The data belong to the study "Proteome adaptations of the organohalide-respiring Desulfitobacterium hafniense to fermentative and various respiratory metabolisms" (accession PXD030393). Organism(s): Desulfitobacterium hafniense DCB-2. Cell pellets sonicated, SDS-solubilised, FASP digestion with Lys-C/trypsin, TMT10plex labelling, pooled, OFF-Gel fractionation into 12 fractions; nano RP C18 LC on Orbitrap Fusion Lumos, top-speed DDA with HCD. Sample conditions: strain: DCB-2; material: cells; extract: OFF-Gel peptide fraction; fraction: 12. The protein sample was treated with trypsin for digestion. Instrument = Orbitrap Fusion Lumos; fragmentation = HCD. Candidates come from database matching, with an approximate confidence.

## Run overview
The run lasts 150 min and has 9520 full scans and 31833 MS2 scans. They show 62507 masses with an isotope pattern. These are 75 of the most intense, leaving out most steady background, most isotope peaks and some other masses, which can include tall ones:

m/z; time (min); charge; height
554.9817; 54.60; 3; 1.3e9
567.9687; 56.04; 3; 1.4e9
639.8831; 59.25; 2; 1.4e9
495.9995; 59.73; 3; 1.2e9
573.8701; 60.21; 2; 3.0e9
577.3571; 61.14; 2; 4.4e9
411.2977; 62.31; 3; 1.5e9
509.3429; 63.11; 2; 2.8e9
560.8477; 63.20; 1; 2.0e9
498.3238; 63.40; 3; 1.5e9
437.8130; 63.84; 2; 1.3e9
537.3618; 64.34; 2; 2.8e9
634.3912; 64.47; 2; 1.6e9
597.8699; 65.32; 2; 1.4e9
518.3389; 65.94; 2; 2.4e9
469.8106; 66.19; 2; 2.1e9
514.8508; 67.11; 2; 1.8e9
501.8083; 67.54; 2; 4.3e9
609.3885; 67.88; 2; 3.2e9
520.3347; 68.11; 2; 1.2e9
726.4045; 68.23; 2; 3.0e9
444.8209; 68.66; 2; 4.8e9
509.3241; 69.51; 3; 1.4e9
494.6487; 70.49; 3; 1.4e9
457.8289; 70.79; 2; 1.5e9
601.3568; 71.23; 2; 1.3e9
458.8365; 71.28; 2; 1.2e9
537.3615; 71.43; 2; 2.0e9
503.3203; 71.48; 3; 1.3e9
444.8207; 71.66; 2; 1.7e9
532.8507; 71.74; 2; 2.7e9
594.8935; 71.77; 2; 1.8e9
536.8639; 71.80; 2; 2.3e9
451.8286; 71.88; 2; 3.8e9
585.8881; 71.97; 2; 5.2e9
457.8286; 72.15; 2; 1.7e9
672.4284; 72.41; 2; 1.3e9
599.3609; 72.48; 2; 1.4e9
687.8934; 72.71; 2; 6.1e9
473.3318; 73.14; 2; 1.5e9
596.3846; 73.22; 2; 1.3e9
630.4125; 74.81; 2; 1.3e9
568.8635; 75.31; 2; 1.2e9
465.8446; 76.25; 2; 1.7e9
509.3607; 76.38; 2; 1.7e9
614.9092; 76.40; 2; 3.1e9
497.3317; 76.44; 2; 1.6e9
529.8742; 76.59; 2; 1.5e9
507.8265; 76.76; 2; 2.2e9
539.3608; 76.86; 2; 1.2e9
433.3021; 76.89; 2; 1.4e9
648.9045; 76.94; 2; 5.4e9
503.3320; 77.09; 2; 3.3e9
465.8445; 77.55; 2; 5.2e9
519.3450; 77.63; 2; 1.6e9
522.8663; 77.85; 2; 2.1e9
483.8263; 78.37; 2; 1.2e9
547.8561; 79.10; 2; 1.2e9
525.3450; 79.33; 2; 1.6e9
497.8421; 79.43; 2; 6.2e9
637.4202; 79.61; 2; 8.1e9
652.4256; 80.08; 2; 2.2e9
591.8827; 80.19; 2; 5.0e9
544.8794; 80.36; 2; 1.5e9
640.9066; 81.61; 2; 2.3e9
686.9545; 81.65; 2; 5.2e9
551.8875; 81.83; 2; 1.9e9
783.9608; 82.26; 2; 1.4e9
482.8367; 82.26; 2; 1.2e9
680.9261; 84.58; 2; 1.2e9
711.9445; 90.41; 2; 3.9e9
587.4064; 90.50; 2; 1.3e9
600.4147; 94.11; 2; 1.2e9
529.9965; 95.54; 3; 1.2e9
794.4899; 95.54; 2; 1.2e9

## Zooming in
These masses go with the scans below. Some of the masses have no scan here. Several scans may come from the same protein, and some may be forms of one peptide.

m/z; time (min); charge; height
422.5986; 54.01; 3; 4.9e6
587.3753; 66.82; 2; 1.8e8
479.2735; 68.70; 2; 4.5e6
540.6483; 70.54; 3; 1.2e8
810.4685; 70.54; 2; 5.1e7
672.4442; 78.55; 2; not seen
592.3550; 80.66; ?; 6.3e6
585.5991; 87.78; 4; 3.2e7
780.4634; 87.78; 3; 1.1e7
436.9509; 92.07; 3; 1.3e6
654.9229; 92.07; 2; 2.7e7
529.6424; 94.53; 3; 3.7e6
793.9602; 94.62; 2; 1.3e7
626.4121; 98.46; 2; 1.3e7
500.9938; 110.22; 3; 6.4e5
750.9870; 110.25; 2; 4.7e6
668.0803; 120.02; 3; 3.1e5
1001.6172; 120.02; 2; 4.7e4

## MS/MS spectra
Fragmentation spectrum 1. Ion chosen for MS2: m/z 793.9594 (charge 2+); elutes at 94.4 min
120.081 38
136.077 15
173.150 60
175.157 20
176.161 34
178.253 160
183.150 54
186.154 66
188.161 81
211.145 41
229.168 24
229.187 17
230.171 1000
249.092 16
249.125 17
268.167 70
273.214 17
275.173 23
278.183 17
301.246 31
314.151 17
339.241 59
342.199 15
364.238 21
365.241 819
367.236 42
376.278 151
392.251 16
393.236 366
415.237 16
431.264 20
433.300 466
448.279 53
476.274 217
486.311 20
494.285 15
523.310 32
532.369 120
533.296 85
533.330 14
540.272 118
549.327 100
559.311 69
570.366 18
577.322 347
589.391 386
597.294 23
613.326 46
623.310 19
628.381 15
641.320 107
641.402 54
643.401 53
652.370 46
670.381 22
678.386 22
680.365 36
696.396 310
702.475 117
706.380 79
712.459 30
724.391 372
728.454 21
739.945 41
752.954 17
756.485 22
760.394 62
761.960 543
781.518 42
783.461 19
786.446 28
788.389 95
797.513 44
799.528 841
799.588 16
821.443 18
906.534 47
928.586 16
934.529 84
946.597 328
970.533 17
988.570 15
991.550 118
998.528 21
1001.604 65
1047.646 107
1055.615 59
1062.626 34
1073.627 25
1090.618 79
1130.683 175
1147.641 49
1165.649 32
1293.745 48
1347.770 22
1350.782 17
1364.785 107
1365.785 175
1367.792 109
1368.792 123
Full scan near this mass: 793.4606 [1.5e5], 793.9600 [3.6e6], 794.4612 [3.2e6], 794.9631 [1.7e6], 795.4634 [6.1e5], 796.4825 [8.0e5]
First choice: (tmt)-YM(ox)TFPLGVGK(tmt) (firm)
Source protein: Methyltransferase FkbM family (Dhaf_4179, B8FTU5)
Fragment annotation: {"whole tag": 230.171, "y6": 799.528, "a1": 365.241, "p-CH4SO²⁺": 761.960, "y2": 433.300, "y4": 589.391, "b4-CH4SO": 724.391, "b1": 393.236, "b3-CH4SO": 577.322, "y7": 946.597, "b2-CH4SO": 476.274, "y9-CH4SO": 1130.683, "y1": 376.278, "y3": 532.369, "b2": 540.272, "b7-CH4SO": 991.550, "y5": 702.475, "y8": 1047.646, "b3": 641.320, "b4": 788.389, "b6-CH4SO": 934.529, "b8-CH4SO": 1090.618, "internal PLG": 268.167, "a4": 760.394, "b9-CH4SO": 1147.641, "a3": 613.326, "internal PLGV": 367.236, "immonium F": 120.081, "b6": 998.528, "b3-H2O": 623.310, "b5-CH4SO": 821.443, "a6": 970.533, "internal FPLG": 415.237, "immonium Y": 136.077}

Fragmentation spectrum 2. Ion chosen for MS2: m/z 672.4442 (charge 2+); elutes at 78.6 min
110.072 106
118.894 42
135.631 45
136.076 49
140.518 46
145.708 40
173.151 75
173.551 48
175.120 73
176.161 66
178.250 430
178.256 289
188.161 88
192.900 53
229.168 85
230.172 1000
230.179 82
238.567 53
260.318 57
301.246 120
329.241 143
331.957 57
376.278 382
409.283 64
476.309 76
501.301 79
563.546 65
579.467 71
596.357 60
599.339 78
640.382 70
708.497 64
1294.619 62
First choice: no peptide assigned

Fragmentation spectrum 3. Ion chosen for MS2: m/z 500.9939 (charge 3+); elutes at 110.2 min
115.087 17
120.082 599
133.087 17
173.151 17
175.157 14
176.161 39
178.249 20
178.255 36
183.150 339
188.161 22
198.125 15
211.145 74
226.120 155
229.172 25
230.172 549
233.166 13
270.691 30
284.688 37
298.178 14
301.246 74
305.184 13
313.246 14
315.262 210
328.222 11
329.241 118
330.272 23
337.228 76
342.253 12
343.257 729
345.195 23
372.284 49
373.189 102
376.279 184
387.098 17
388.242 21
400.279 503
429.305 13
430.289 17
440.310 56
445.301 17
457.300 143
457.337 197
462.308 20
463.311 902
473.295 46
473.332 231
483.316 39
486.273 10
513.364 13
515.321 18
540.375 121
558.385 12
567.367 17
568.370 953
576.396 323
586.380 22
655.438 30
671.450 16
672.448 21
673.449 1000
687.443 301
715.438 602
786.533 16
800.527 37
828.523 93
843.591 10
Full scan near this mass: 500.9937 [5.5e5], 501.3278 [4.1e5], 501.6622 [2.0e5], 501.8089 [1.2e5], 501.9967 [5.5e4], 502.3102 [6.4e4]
First choice: (tmt)-IPQFLPISK(tmt) (firm)
Source protein: Radical SAM domain protein (Dhaf_3126, B8G088)
Fragment annotation: {"y4": 673.449, "b3": 568.370, "y2": 463.311, "b1": 343.257, "b4": 715.438, "immonium F": 120.082, "whole tag": 230.172, "internal LP-CO": 183.150, "y3": 576.396, "a4": 687.443, "a1": 315.262, "y1": 376.279, "internal PQ": 226.120, "a3": 540.375, "internal PQF": 373.189, "b5": 828.523, "y4²⁺": 337.228, "internal LP": 211.145, "b2": 440.310, "a5": 800.527, "y4-H2O": 655.438, "y2-H2O": 445.301, "y5": 786.533, "internal PQ-CO": 198.125, "internal PIS": 298.178, "y3-H2O": 558.385, "y4-H2O²⁺": 328.222, "internal PQFL": 486.273}

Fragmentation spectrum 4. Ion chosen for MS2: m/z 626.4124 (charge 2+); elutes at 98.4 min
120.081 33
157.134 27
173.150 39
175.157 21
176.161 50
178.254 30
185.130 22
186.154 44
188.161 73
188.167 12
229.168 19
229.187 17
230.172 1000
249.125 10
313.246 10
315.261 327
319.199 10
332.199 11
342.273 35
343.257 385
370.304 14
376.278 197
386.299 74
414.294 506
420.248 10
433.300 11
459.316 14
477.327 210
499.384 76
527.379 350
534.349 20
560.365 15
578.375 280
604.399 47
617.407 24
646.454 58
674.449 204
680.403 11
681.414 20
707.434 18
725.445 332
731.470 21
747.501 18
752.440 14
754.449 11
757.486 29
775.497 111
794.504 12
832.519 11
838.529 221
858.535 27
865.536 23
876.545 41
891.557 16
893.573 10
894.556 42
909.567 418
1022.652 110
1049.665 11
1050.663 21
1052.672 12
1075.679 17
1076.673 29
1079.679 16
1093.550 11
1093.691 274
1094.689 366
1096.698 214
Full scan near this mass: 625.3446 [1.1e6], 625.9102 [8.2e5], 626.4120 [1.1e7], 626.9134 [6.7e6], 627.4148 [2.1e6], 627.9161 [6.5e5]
First choice: (tmt)-IALFTTK(tmt) (firm)
Source protein: Uncharacterized protein (Dhaf_3710, B8FRG6)
Fragment annotation: {"whole tag": 230.172, "b2": 414.294, "y6": 909.567, "b1": 343.257, "b3": 527.379, "y4": 725.445, "a1": 315.261, "y3": 578.375, "y5": 838.529, "y2": 477.327, "b4": 674.449, "y1": 376.278, "b5": 775.497, "a3": 499.384, "a2": 386.299, "a4": 646.454, "b6": 876.545, "immonium F": 120.081, "b5-H2O": 757.486, "internal AL-CO": 157.134, "b6-H2O": 858.535, "p-H2O²⁺": 617.407, "internal AL": 185.130, "y4-H2O": 707.434, "a5": 747.501, "y6-H2O": 891.557, "y3-H2O": 560.365, "y2-H2O": 459.316, "internal ALF": 332.199, "internal FT": 249.125}

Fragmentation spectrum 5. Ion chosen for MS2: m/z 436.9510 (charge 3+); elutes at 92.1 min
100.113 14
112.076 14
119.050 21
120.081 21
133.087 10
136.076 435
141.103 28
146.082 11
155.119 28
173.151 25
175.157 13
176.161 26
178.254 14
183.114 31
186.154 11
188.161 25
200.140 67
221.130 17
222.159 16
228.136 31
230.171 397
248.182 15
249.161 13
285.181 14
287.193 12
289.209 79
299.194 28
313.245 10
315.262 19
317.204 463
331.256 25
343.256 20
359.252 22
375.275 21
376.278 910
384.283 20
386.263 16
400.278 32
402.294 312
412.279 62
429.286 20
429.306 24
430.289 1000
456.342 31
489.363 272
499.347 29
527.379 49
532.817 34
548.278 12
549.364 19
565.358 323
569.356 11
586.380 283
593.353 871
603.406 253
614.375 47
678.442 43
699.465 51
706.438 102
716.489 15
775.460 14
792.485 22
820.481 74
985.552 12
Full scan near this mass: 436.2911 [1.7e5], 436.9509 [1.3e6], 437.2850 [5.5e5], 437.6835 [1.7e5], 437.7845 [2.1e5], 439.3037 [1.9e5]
First choice: (tmt)-SLYINIK(tmt) (firm)
Source protein: Arginine--tRNA ligase (argS, B8FZ89)
Fragment annotation: {"b2": 430.289, "y1": 376.278, "b3": 593.353, "b1": 317.204, "immonium Y": 136.076, "whole tag": 230.171, "a3": 565.358, "a2": 402.294, "y3-NH3": 586.380, "y2": 489.363, "y3": 603.406, "b4": 706.438, "a1": 289.209, "b5": 820.481, "internal IN-CO": 200.140, "b2-H2O": 412.279, "y4-NH3": 699.465, "a4": 678.442, "internal IN": 228.136, "y1-NH3": 359.252, "a5": 792.485, "y4": 716.489}

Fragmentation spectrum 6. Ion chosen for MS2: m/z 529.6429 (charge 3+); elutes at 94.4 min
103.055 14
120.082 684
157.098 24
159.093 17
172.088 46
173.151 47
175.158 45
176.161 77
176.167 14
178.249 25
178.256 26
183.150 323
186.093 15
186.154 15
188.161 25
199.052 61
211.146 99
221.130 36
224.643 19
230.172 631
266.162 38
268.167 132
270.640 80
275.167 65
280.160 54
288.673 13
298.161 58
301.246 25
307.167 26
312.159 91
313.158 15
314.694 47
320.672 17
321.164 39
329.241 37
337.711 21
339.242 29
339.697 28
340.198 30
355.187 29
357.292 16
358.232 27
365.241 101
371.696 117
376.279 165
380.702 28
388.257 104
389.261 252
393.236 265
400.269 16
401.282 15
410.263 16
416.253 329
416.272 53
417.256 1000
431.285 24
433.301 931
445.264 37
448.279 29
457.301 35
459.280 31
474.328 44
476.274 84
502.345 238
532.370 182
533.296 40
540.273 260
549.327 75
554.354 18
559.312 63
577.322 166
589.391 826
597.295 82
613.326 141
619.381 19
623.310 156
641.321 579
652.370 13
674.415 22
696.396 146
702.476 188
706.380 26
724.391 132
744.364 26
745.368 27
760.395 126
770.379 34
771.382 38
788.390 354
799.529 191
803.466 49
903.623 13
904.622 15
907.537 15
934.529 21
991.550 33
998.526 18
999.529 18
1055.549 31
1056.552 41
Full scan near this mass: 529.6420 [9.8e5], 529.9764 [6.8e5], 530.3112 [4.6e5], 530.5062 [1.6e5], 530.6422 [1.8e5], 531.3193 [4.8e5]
Same neutral mass as scan 1, in a different charge state and at about the same time. The peaks in common include that scan's b4, b6, y1, y2, y3, y4, y5 and y6.
First choice: (tmt)-YM(ox)TFPLGVGK(tmt) (firm)
Source protein: Methyltransferase FkbM family (Dhaf_4179, B8FTU5)
Fragment annotation: {"y2": 433.301, "y4": 589.391, "immonium F": 120.082, "whole tag": 230.172, "b3": 641.321, "b4": 788.390, "internal PL-CO": 183.150, "b1": 393.236, "b2": 540.273, "y6": 799.529, "y5": 702.476, "y3": 532.370, "b3-CH4SO": 577.322, "y1": 376.279, "b3-H2O": 623.310, "a3": 613.326, "b4-CH4SO": 724.391, "internal PLG": 268.167, "a4": 760.395, "a1": 365.241, "internal PL": 211.146, "b2-CH4SO": 476.274, "y2-NH3": 416.272, "b4-H2O": 770.379, "b7-CH4SO": 991.550, "b7": 1055.549, "internal GV": 157.098, "b6-CH4SO": 934.529, "b6 13C": 999.529, "b6": 998.526, "y6²⁺": 400.269}

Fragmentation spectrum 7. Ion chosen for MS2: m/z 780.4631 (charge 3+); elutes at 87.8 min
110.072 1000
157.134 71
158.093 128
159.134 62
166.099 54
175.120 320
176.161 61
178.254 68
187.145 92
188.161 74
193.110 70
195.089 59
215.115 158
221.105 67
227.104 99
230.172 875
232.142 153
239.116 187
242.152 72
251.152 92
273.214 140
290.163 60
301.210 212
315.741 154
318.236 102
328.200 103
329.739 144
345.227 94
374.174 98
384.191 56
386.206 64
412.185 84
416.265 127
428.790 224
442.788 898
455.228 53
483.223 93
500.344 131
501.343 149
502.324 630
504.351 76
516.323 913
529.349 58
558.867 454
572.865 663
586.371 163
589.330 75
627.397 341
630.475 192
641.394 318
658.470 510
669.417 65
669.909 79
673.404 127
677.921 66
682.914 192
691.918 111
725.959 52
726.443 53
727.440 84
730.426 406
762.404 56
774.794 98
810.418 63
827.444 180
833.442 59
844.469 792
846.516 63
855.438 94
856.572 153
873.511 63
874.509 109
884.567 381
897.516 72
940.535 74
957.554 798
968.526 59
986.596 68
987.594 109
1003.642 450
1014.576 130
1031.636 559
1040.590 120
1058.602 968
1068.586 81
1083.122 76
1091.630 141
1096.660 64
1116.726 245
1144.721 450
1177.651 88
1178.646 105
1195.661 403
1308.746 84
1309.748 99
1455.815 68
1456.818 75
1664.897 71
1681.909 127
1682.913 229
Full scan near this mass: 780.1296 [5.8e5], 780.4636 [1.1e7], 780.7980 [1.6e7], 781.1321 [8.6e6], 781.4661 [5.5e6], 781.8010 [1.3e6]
First choice: (tmt)-AK(tmt)PEFLHTLNGSGLAIGR (firm)
Source protein: Serine--tRNA ligase (serS, B8FXX3)
Fragment annotation: {"immonium H": 110.072, "y11": 1058.602, "b5²⁺": 516.323, "b4²⁺": 442.788, "whole tag": 230.172, "y10": 957.554, "y9": 844.469, "b6²⁺": 572.865, "b5": 1031.636, "b2": 658.470, "b6": 1144.721, "a5": 1003.642, "y8": 730.426, "y12": 1195.661, "b4": 884.567, "y1": 175.120, "b7²⁺": 641.394, "a6": 1116.726, "y16 13C": 1682.913, "b1": 301.210, "a2": 630.475, "b8-H2O²⁺": 682.914, "internal HT": 239.116, "y9-NH3": 827.444, "y6": 586.371, "y2-NH3": 215.115, "a4": 856.572, "y2": 232.142, "b2²⁺": 329.739, "a1": 273.214, "y1-NH3": 158.093, "y4": 416.265, "y7": 673.404, "y16": 1681.909, "y11-H2O": 1040.590, "b8²⁺": 691.918, "y12-NH3": 1178.646, "y3-NH3": 328.200, "internal PE": 227.104, "y13 13C": 1309.748, "internal PEF": 374.174, "p-NH3³⁺": 774.794, "y3": 345.227, "internal LH": 251.152, "y12-H2O": 1177.651, "y13": 1308.746, "y14 13C": 1456.818, "y12-H2O²⁺": 589.330, "y10-NH3": 940.535, "internal GLA": 242.152, "b13-NH3²⁺": 897.516, "y16-NH3": 1664.897, "y14": 1455.815, "internal HT-H2O": 221.105, "internal TLNG": 386.206, "y5": 529.349}

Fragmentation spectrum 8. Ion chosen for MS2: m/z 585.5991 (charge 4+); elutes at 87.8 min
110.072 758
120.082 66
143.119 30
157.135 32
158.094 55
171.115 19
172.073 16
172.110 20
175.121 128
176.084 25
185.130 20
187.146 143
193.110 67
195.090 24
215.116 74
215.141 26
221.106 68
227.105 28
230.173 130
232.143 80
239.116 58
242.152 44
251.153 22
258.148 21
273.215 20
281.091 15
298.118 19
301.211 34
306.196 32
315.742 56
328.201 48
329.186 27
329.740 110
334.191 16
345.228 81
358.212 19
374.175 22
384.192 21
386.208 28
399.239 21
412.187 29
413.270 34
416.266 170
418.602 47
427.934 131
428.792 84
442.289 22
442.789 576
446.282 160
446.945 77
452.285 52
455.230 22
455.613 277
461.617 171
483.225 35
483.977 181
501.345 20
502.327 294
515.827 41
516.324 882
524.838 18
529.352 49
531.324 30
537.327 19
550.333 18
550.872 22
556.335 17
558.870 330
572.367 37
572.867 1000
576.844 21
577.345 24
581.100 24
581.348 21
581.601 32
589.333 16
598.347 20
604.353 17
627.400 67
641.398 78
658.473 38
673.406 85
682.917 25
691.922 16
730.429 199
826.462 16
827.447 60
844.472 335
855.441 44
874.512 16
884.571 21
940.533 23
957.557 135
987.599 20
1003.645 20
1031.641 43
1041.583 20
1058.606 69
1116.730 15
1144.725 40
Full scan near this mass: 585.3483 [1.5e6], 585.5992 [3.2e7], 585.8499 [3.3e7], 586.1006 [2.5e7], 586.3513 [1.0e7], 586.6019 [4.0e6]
Same neutral mass as scan 7, in a different charge state and at about the same time. The peaks in common include scan 7's y3, y4, y5, y7, y8, y9, y10 and y11.
First choice: (tmt)-AK(tmt)PEFLHTLNGSGLAIGR (firm)
Source protein: Serine--tRNA ligase (serS, B8FXX3)
Fragment annotation: {"b6²⁺": 572.867, "b5²⁺": 516.324, "immonium H": 110.072, "b4²⁺": 442.789, "y9": 844.472, "y8": 730.429, "b8³⁺": 461.617, "y4": 416.266, "internal TL-CO": 187.146, "y10": 957.557, "b7³⁺": 427.934, "whole tag": 230.173, "y1": 175.121, "b2²⁺": 329.740, "y7": 673.406, "y3": 345.228, "y2": 232.143, "b7²⁺": 641.398, "y2-NH3": 215.116, "y11": 1058.606, "internal HT-H2O": 221.106, "immonium F": 120.082, "y9-NH3": 827.447, "internal HT": 239.116, "y1-NH3": 158.094, "y5": 529.352, "y3-NH3": 328.201, "internal GLA": 242.152, "b5": 1031.641, "b6": 1144.725, "b2": 658.473, "b1": 301.211, "internal LA-CO": 157.135, "p-NH3⁴⁺ 13C": 581.601, "internal GL-CO": 143.119, "internal TLNG": 386.208, "internal PE": 227.105, "internal TLN": 329.186, "internal TL": 215.141, "b8-H2O²⁺": 682.917, "p-H2O⁴⁺": 581.100, "y10-NH3": 940.533, "internal PEF": 374.175, "internal LH": 251.153, "p-NH3⁴⁺": 581.348, "internal SGL": 258.148, "y4-NH3": 399.239, "b4": 884.571, "a5": 1003.645, "y11-NH3": 1041.583, "a1": 273.215, "internal LA": 185.130, "b10³⁺": 537.327, "internal GL": 171.115, "b11³⁺": 556.335, "b13³⁺": 604.353, "b8²⁺": 691.922, "internal NG": 172.073, "y9-H2O": 826.462, "y12-H2O²⁺": 589.333, "a6": 1116.730}

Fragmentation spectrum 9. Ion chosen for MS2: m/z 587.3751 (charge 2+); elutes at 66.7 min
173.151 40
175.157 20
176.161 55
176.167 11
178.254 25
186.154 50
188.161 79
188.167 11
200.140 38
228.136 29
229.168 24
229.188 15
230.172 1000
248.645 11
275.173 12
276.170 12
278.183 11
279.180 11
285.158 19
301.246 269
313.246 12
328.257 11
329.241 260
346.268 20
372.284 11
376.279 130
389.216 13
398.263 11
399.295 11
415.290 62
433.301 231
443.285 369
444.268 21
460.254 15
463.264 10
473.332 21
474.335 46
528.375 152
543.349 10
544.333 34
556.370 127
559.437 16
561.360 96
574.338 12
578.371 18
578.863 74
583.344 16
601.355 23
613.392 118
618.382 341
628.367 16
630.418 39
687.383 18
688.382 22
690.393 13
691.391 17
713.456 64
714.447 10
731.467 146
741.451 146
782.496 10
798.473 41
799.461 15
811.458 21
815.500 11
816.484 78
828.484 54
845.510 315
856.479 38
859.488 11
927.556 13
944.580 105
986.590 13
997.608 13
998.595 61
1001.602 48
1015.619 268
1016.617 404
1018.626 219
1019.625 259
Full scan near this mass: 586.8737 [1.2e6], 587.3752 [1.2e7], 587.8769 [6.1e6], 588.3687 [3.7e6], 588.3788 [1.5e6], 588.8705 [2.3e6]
First choice: (tmt)-VNLGQGK(tmt) (firm)
Source protein: Arginine--tRNA ligase (argS, B8FZ89)
Fragment annotation: {"whole tag": 230.172, "b2": 443.285, "y4": 618.382, "y6": 845.510, "a1": 301.246, "b1": 329.241, "y2": 433.301, "a3": 528.375, "b5": 741.451, "y5": 731.467, "y1": 376.279, "b3": 556.370, "b4": 613.392, "y3": 561.360, "p-NH3²⁺": 578.863, "a5": 713.456, "a2": 415.290, "y6-NH3": 828.484, "b6": 798.473, "internal NL-CO": 200.140, "y3-NH3": 544.333, "internal NL": 228.136, "y4-NH3": 601.355, "internal NLG": 285.158, "p-H2O²⁺": 578.371, "y3-H2O": 543.349, "y5-NH3": 714.447}

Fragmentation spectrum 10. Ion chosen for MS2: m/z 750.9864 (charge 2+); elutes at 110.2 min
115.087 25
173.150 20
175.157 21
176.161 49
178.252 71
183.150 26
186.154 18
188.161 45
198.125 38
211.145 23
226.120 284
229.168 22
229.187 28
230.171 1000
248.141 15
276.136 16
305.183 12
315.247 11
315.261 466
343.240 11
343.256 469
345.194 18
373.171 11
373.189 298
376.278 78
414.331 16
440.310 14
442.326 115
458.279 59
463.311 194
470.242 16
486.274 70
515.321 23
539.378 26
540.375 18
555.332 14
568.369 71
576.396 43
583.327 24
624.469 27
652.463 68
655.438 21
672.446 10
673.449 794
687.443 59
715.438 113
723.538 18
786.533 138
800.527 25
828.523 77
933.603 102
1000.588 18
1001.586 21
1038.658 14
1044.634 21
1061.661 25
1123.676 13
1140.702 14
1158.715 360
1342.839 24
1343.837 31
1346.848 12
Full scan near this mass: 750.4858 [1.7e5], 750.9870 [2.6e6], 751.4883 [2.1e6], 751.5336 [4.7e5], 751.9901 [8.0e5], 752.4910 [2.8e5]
The same neutral mass as scan 3, in a different charge state and at about the same time. Recurring here: that scan's b3, b4, b5, y1, y2, y3, y4 and y5.
First choice: (tmt)-IPQFLPISK(tmt) (firm)
Source protein: Radical SAM domain protein (Dhaf_3126, B8G088)
Fragment annotation: {"whole tag": 230.171, "y4": 673.449, "b1": 343.256, "a1": 315.261, "y8": 1158.715, "internal PQF": 373.189, "internal PQ": 226.120, "y2": 463.311, "y5": 786.533, "b4": 715.438, "y6": 933.603, "y1": 376.278, "b5": 828.523, "b3": 568.369, "internal PQFL": 486.274, "a4": 687.443, "y3": 576.396, "internal PQ-CO": 198.125, "internal LP-CO": 183.150, "a5": 800.527, "y7": 1061.661, "internal PQFLP": 583.327, "internal LP": 211.145, "y7-NH3": 1044.634, "y4-H2O": 655.438, "a3": 540.375, "internal QF": 276.136, "internal QF-CO": 248.141, "b7": 1038.658, "y8-H2O": 1140.702, "b2": 440.310}

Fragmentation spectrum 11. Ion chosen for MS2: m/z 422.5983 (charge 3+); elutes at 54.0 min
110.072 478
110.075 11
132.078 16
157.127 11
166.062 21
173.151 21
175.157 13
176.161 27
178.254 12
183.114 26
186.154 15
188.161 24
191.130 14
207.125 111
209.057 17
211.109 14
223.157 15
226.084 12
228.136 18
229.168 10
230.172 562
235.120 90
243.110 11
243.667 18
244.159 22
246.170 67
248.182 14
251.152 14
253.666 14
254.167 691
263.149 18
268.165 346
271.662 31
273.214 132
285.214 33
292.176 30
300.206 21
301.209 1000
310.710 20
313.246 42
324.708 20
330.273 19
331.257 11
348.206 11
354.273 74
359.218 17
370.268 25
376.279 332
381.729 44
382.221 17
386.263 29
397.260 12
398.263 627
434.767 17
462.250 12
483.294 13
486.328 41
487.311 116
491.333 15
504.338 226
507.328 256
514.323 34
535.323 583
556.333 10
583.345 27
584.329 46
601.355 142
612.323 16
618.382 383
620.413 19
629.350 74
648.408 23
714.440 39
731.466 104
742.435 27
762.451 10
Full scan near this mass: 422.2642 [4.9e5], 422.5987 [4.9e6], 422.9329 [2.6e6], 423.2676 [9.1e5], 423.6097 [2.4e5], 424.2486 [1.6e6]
First choice: (tmt)-APHLNQK(tmt) (firm)
Source protein: Hydroxymethylpyrimidine/phosphomethylpyrimidine kinase (Dhaf_2522, B8FUD6)
Fragment annotation: {"b1": 301.209, "b2": 398.263, "b3": 535.323, "whole tag": 230.172, "immonium H": 110.072, "y3": 618.382, "b3²⁺": 268.165, "y1": 376.279, "a3": 507.328, "y2": 504.338, "y3-NH3": 601.355, "a1": 273.214, "y2-NH3": 487.311, "internal PH-CO": 207.125, "y4": 731.466, "internal PH": 235.120, "b5²⁺": 381.729, "y2-H2O": 486.328, "y4-NH3": 714.440, "a2": 370.268, "b4": 648.408, "y2-NH3²⁺": 244.159, "b4²⁺": 324.708, "a4": 620.413, "internal LN": 228.136, "y5²⁺": 434.767, "internal HL-CO": 223.157, "internal HL": 251.152, "y6²⁺": 483.294, "internal PHLN": 462.250, "internal NQ": 243.110, "internal PHL": 348.206, "b5": 762.451}

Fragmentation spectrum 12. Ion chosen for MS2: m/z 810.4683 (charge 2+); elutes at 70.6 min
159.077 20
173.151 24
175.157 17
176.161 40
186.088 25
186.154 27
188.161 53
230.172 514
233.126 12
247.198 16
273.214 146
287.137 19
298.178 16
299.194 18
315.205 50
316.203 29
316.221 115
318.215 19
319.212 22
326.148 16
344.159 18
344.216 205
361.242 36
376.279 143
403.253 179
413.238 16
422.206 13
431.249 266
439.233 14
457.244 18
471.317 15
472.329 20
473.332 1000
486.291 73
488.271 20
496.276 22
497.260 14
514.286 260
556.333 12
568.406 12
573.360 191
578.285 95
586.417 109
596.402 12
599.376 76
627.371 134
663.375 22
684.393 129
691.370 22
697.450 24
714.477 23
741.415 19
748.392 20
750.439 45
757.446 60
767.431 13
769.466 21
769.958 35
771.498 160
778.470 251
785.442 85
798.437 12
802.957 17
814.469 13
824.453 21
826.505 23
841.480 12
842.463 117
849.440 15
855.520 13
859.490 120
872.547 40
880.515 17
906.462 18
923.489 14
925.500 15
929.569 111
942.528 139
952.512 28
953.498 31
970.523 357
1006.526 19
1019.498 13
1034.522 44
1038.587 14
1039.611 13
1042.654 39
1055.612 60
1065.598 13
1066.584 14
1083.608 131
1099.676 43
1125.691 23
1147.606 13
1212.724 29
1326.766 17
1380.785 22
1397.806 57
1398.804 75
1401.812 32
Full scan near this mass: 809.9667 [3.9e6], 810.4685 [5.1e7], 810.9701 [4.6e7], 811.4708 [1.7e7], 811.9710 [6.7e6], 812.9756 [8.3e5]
First choice: (tmt)-NSM(ox)IGTGQLPK(tmt) (firm)
Source protein: Serine--tRNA ligase (serS, B8FXX3)
Fragment annotation: {"y2": 473.332, "whole tag": 230.172, "b8-CH4SO": 970.523, "b2": 431.249, "b3-CH4SO": 514.286, "p-CH4SO²⁺": 778.470, "b1": 344.216, "a2": 403.253, "y5": 771.498, "y1": 376.279, "b4-CH4SO": 627.371, "b9-CH4SO": 1083.608, "b5-CH4SO": 684.393, "b7-CH4SO": 842.463, "a1": 316.221, "y7": 929.569, "y3": 586.417, "b3": 578.285, "b6-CH4SO": 785.442, "b8": 1034.522, "y6": 872.547, "y8": 1042.654, "y10-CH4SO": 1212.724, "y4-NH3": 697.450, "y4": 714.477, "y9-CH4SO": 1125.691, "a4": 663.375, "b4": 691.370, "b5": 748.392, "internal TGQ": 287.137, "a8": 1006.526, "internal GTGQ": 344.159, "b7": 906.462, "b2-H2O": 413.238, "b6": 849.440, "y6-NH3": 855.520, "b9": 1147.606, "y3-H2O": 568.406}

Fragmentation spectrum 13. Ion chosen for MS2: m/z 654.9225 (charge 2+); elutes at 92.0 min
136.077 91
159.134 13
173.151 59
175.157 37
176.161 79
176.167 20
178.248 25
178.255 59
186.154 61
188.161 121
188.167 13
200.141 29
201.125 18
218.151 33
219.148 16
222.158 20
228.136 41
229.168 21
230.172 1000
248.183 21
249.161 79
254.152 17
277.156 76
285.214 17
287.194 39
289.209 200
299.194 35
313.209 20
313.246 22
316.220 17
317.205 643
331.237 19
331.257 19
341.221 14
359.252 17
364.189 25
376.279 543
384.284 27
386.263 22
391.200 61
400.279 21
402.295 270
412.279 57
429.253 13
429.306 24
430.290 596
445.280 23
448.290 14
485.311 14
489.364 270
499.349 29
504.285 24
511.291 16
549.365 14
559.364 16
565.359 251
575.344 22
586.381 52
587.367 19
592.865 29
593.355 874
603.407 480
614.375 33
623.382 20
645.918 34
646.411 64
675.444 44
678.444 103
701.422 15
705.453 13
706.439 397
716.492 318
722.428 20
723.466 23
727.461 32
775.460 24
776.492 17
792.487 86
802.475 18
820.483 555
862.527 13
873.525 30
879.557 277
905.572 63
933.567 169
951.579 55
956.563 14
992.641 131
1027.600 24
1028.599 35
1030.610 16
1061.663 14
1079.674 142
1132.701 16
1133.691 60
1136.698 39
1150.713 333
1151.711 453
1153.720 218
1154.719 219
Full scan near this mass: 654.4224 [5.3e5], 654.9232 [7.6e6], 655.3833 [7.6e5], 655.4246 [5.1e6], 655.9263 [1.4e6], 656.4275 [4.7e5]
Same neutral mass as scan 5, in a different charge state and at about the same time. Shared peaks include that scan's b2, b3, b4, b5, y1, y2, y3 and y4.
First choice: (tmt)-SLYINIK(tmt) (firm)
Source protein: Arginine--tRNA ligase (argS, B8FZ89)
Fragment annotation: {"whole tag": 230.172, "b3": 593.355, "b1": 317.205, "b2": 430.290, "b5": 820.483, "y1": 376.279, "y3": 603.407, "b4": 706.439, "y4": 716.492, "y5": 879.557, "a2": 402.295, "y2": 489.364, "a3": 565.359, "a1": 289.209, "b6": 933.567, "y6": 992.641, "a4": 678.444, "immonium Y": 136.077, "a5": 792.487, "internal LY-CO": 249.161, "internal LY": 277.156, "p-NH3²⁺": 646.411, "a6": 905.572, "internal YIN": 391.200, "b2-H2O": 412.279, "y3-NH3": 586.381, "internal IN": 228.136, "p-H2O²⁺": 645.918, "internal IN-CO": 200.141, "internal LYIN": 504.285, "b3-H2O": 575.344, "b5-H2O": 802.475, "y1-NH3": 359.252, "internal INI": 341.221, "y5-NH3": 862.527}

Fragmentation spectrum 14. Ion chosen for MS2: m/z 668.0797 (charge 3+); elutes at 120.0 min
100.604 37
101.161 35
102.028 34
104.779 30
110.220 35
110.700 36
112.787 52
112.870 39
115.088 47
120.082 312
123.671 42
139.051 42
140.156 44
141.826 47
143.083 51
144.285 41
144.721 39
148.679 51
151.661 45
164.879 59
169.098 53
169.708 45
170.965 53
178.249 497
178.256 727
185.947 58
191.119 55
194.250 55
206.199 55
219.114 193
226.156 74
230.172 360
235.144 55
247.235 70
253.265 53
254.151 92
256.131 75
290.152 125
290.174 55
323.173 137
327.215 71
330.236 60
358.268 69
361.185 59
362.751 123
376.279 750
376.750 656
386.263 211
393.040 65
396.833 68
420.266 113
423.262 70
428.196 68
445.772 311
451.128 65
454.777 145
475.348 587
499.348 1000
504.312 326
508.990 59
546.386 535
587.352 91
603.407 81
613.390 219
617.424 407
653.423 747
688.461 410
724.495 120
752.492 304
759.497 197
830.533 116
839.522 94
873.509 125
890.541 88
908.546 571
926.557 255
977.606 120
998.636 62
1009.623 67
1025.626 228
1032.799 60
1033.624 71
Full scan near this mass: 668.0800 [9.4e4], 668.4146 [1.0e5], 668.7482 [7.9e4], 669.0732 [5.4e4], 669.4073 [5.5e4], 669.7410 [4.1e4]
First choice: (tmt)-GVIPGVSSVFAAAAAVK(tmt) (firm)
Source protein: Precorrin-4 C11-methyltransferase (Dhaf_1298, B8G236)
Fragment annotation: {"b3": 499.348, "y1": 376.279, "b5": 653.423, "y2": 475.348, "b8-H2O": 908.546, "y3": 546.386, "y5": 688.461, "y4": 617.424, "whole tag": 230.172, "immonium F": 120.082, "b6": 752.492, "b8": 926.557, "b9": 1025.626, "b2": 386.263, "y6": 759.497, "internal FA": 219.114, "internal FAA": 290.152, "a6": 724.495, "y8": 977.606, "y7": 830.533, "b7": 839.522, "internal PGV": 254.151, "a2": 358.268, "internal FA-CO": 191.119, "internal AA": 143.083, "internal AA-CO": 115.088}

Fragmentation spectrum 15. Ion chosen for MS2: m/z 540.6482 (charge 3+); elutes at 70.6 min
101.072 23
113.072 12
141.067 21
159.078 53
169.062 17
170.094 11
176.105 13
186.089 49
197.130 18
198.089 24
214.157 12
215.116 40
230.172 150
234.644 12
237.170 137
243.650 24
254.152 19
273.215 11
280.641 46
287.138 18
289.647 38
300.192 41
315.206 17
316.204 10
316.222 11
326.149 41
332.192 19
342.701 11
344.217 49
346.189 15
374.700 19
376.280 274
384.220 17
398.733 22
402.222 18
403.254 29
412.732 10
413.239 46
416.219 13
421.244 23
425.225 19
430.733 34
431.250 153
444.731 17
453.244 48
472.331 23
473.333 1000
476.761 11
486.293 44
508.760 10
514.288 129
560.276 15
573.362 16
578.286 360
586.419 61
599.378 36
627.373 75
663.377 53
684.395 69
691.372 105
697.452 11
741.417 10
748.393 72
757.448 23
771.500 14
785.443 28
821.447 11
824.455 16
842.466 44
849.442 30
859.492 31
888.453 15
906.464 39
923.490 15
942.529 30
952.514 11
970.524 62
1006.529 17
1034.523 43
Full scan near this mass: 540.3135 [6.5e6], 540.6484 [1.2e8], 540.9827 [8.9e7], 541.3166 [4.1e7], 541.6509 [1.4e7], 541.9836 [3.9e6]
The same neutral mass as scan 12, in a different charge state and at about the same time. Recurring here: scan 12's b5, b6, b7, b8, y1, y2, y3 and y5.
First choice: (tmt)-NSM(ox)IGTGQLPK(tmt) (firm)
Source protein: Serine--tRNA ligase (serS, B8FXX3)
Fragment annotation: {"y2": 473.333, "b3": 578.286, "y1": 376.280, "b2": 431.250, "whole tag": 230.172, "y2²⁺": 237.170, "b3-CH4SO": 514.288, "b4": 691.372, "b4-CH4SO": 627.373, "b5": 748.393, "b5-CH4SO": 684.395, "b8-CH4SO": 970.524, "y3": 586.419, "internal GT": 159.078, "a4": 663.377, "b1": 344.217, "internal GQ": 186.089, "b2-H2O": 413.239, "b7-CH4SO": 842.466, "b8": 1034.523, "b7": 906.464, "b6": 849.442, "a2": 403.254, "b6-CH4SO": 785.443, "immonium Q": 101.072, "internal GT-H2O": 141.067, "internal TGQ": 287.138, "a8": 1006.529, "b3-H2O": 560.276, "b7-H2O": 888.453, "y5": 771.500, "a1": 316.222, "y4-NH3": 697.452, "a6": 821.447}

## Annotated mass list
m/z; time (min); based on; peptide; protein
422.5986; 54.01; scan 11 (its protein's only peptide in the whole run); (tmt)-APHLNQK(tmt); Hydroxymethylpyrimidine/phosphomethylpyrimidine kinase (B8FUD6) (rests on one peptide)
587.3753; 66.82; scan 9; (tmt)-VNLGQGK(tmt); argS
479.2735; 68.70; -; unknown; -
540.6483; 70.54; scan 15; (tmt)-NSM(ox)IGTGQLPK(tmt); serS
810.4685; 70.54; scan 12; (tmt)-NSM(ox)IGTGQLPK(tmt); serS
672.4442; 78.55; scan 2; unknown; -
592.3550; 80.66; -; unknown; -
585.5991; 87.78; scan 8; (tmt)-AK(tmt)PEFLHTLNGSGLAIGR; serS
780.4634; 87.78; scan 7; (tmt)-AK(tmt)PEFLHTLNGSGLAIGR; serS
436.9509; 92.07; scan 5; (tmt)-SLYINIK(tmt); argS
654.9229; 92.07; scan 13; (tmt)-SLYINIK(tmt); argS
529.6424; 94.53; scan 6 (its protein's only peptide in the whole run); (tmt)-YM(ox)TFPLGVGK(tmt); Methyltransferase FkbM family (B8FTU5) (rests on one peptide)
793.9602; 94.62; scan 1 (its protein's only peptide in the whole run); (tmt)-YM(ox)TFPLGVGK(tmt); Methyltransferase FkbM family (B8FTU5) (rests on one peptide)
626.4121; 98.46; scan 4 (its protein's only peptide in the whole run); (tmt)-IALFTTK(tmt); Uncharacterized protein (B8FRG6) (rests on one peptide)
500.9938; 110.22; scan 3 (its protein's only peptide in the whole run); (tmt)-IPQFLPISK(tmt); Radical SAM domain protein (B8G088) (rests on one peptide)
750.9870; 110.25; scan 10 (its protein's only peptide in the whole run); (tmt)-IPQFLPISK(tmt); Radical SAM domain protein (B8G088) (rests on one peptide)
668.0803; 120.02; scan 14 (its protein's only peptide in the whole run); (tmt)-GVIPGVSSVFAAAAAVK(tmt); Precorrin-4 C11-methyltransferase (B8G236) (rests on one peptide)
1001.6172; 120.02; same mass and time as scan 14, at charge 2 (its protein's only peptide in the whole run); (tmt)-GVIPGVSSVFAAAAAVK(tmt); Precorrin-4 C11-methyltransferase (B8G236) (rests on one peptide)

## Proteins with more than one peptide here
- Scans 5, 9 and 13: 2 peptides of Arginine--tRNA ligase (argS, B8FZ89). These scans cover residues 2-8 and 120-126 of its 561 residues.
- Scans 7, 8, 12 and 15: 2 peptides of Serine--tRNA ligase (serS, B8FXX3). These scans cover residues 201-211 and 372-389 of its 421 residues.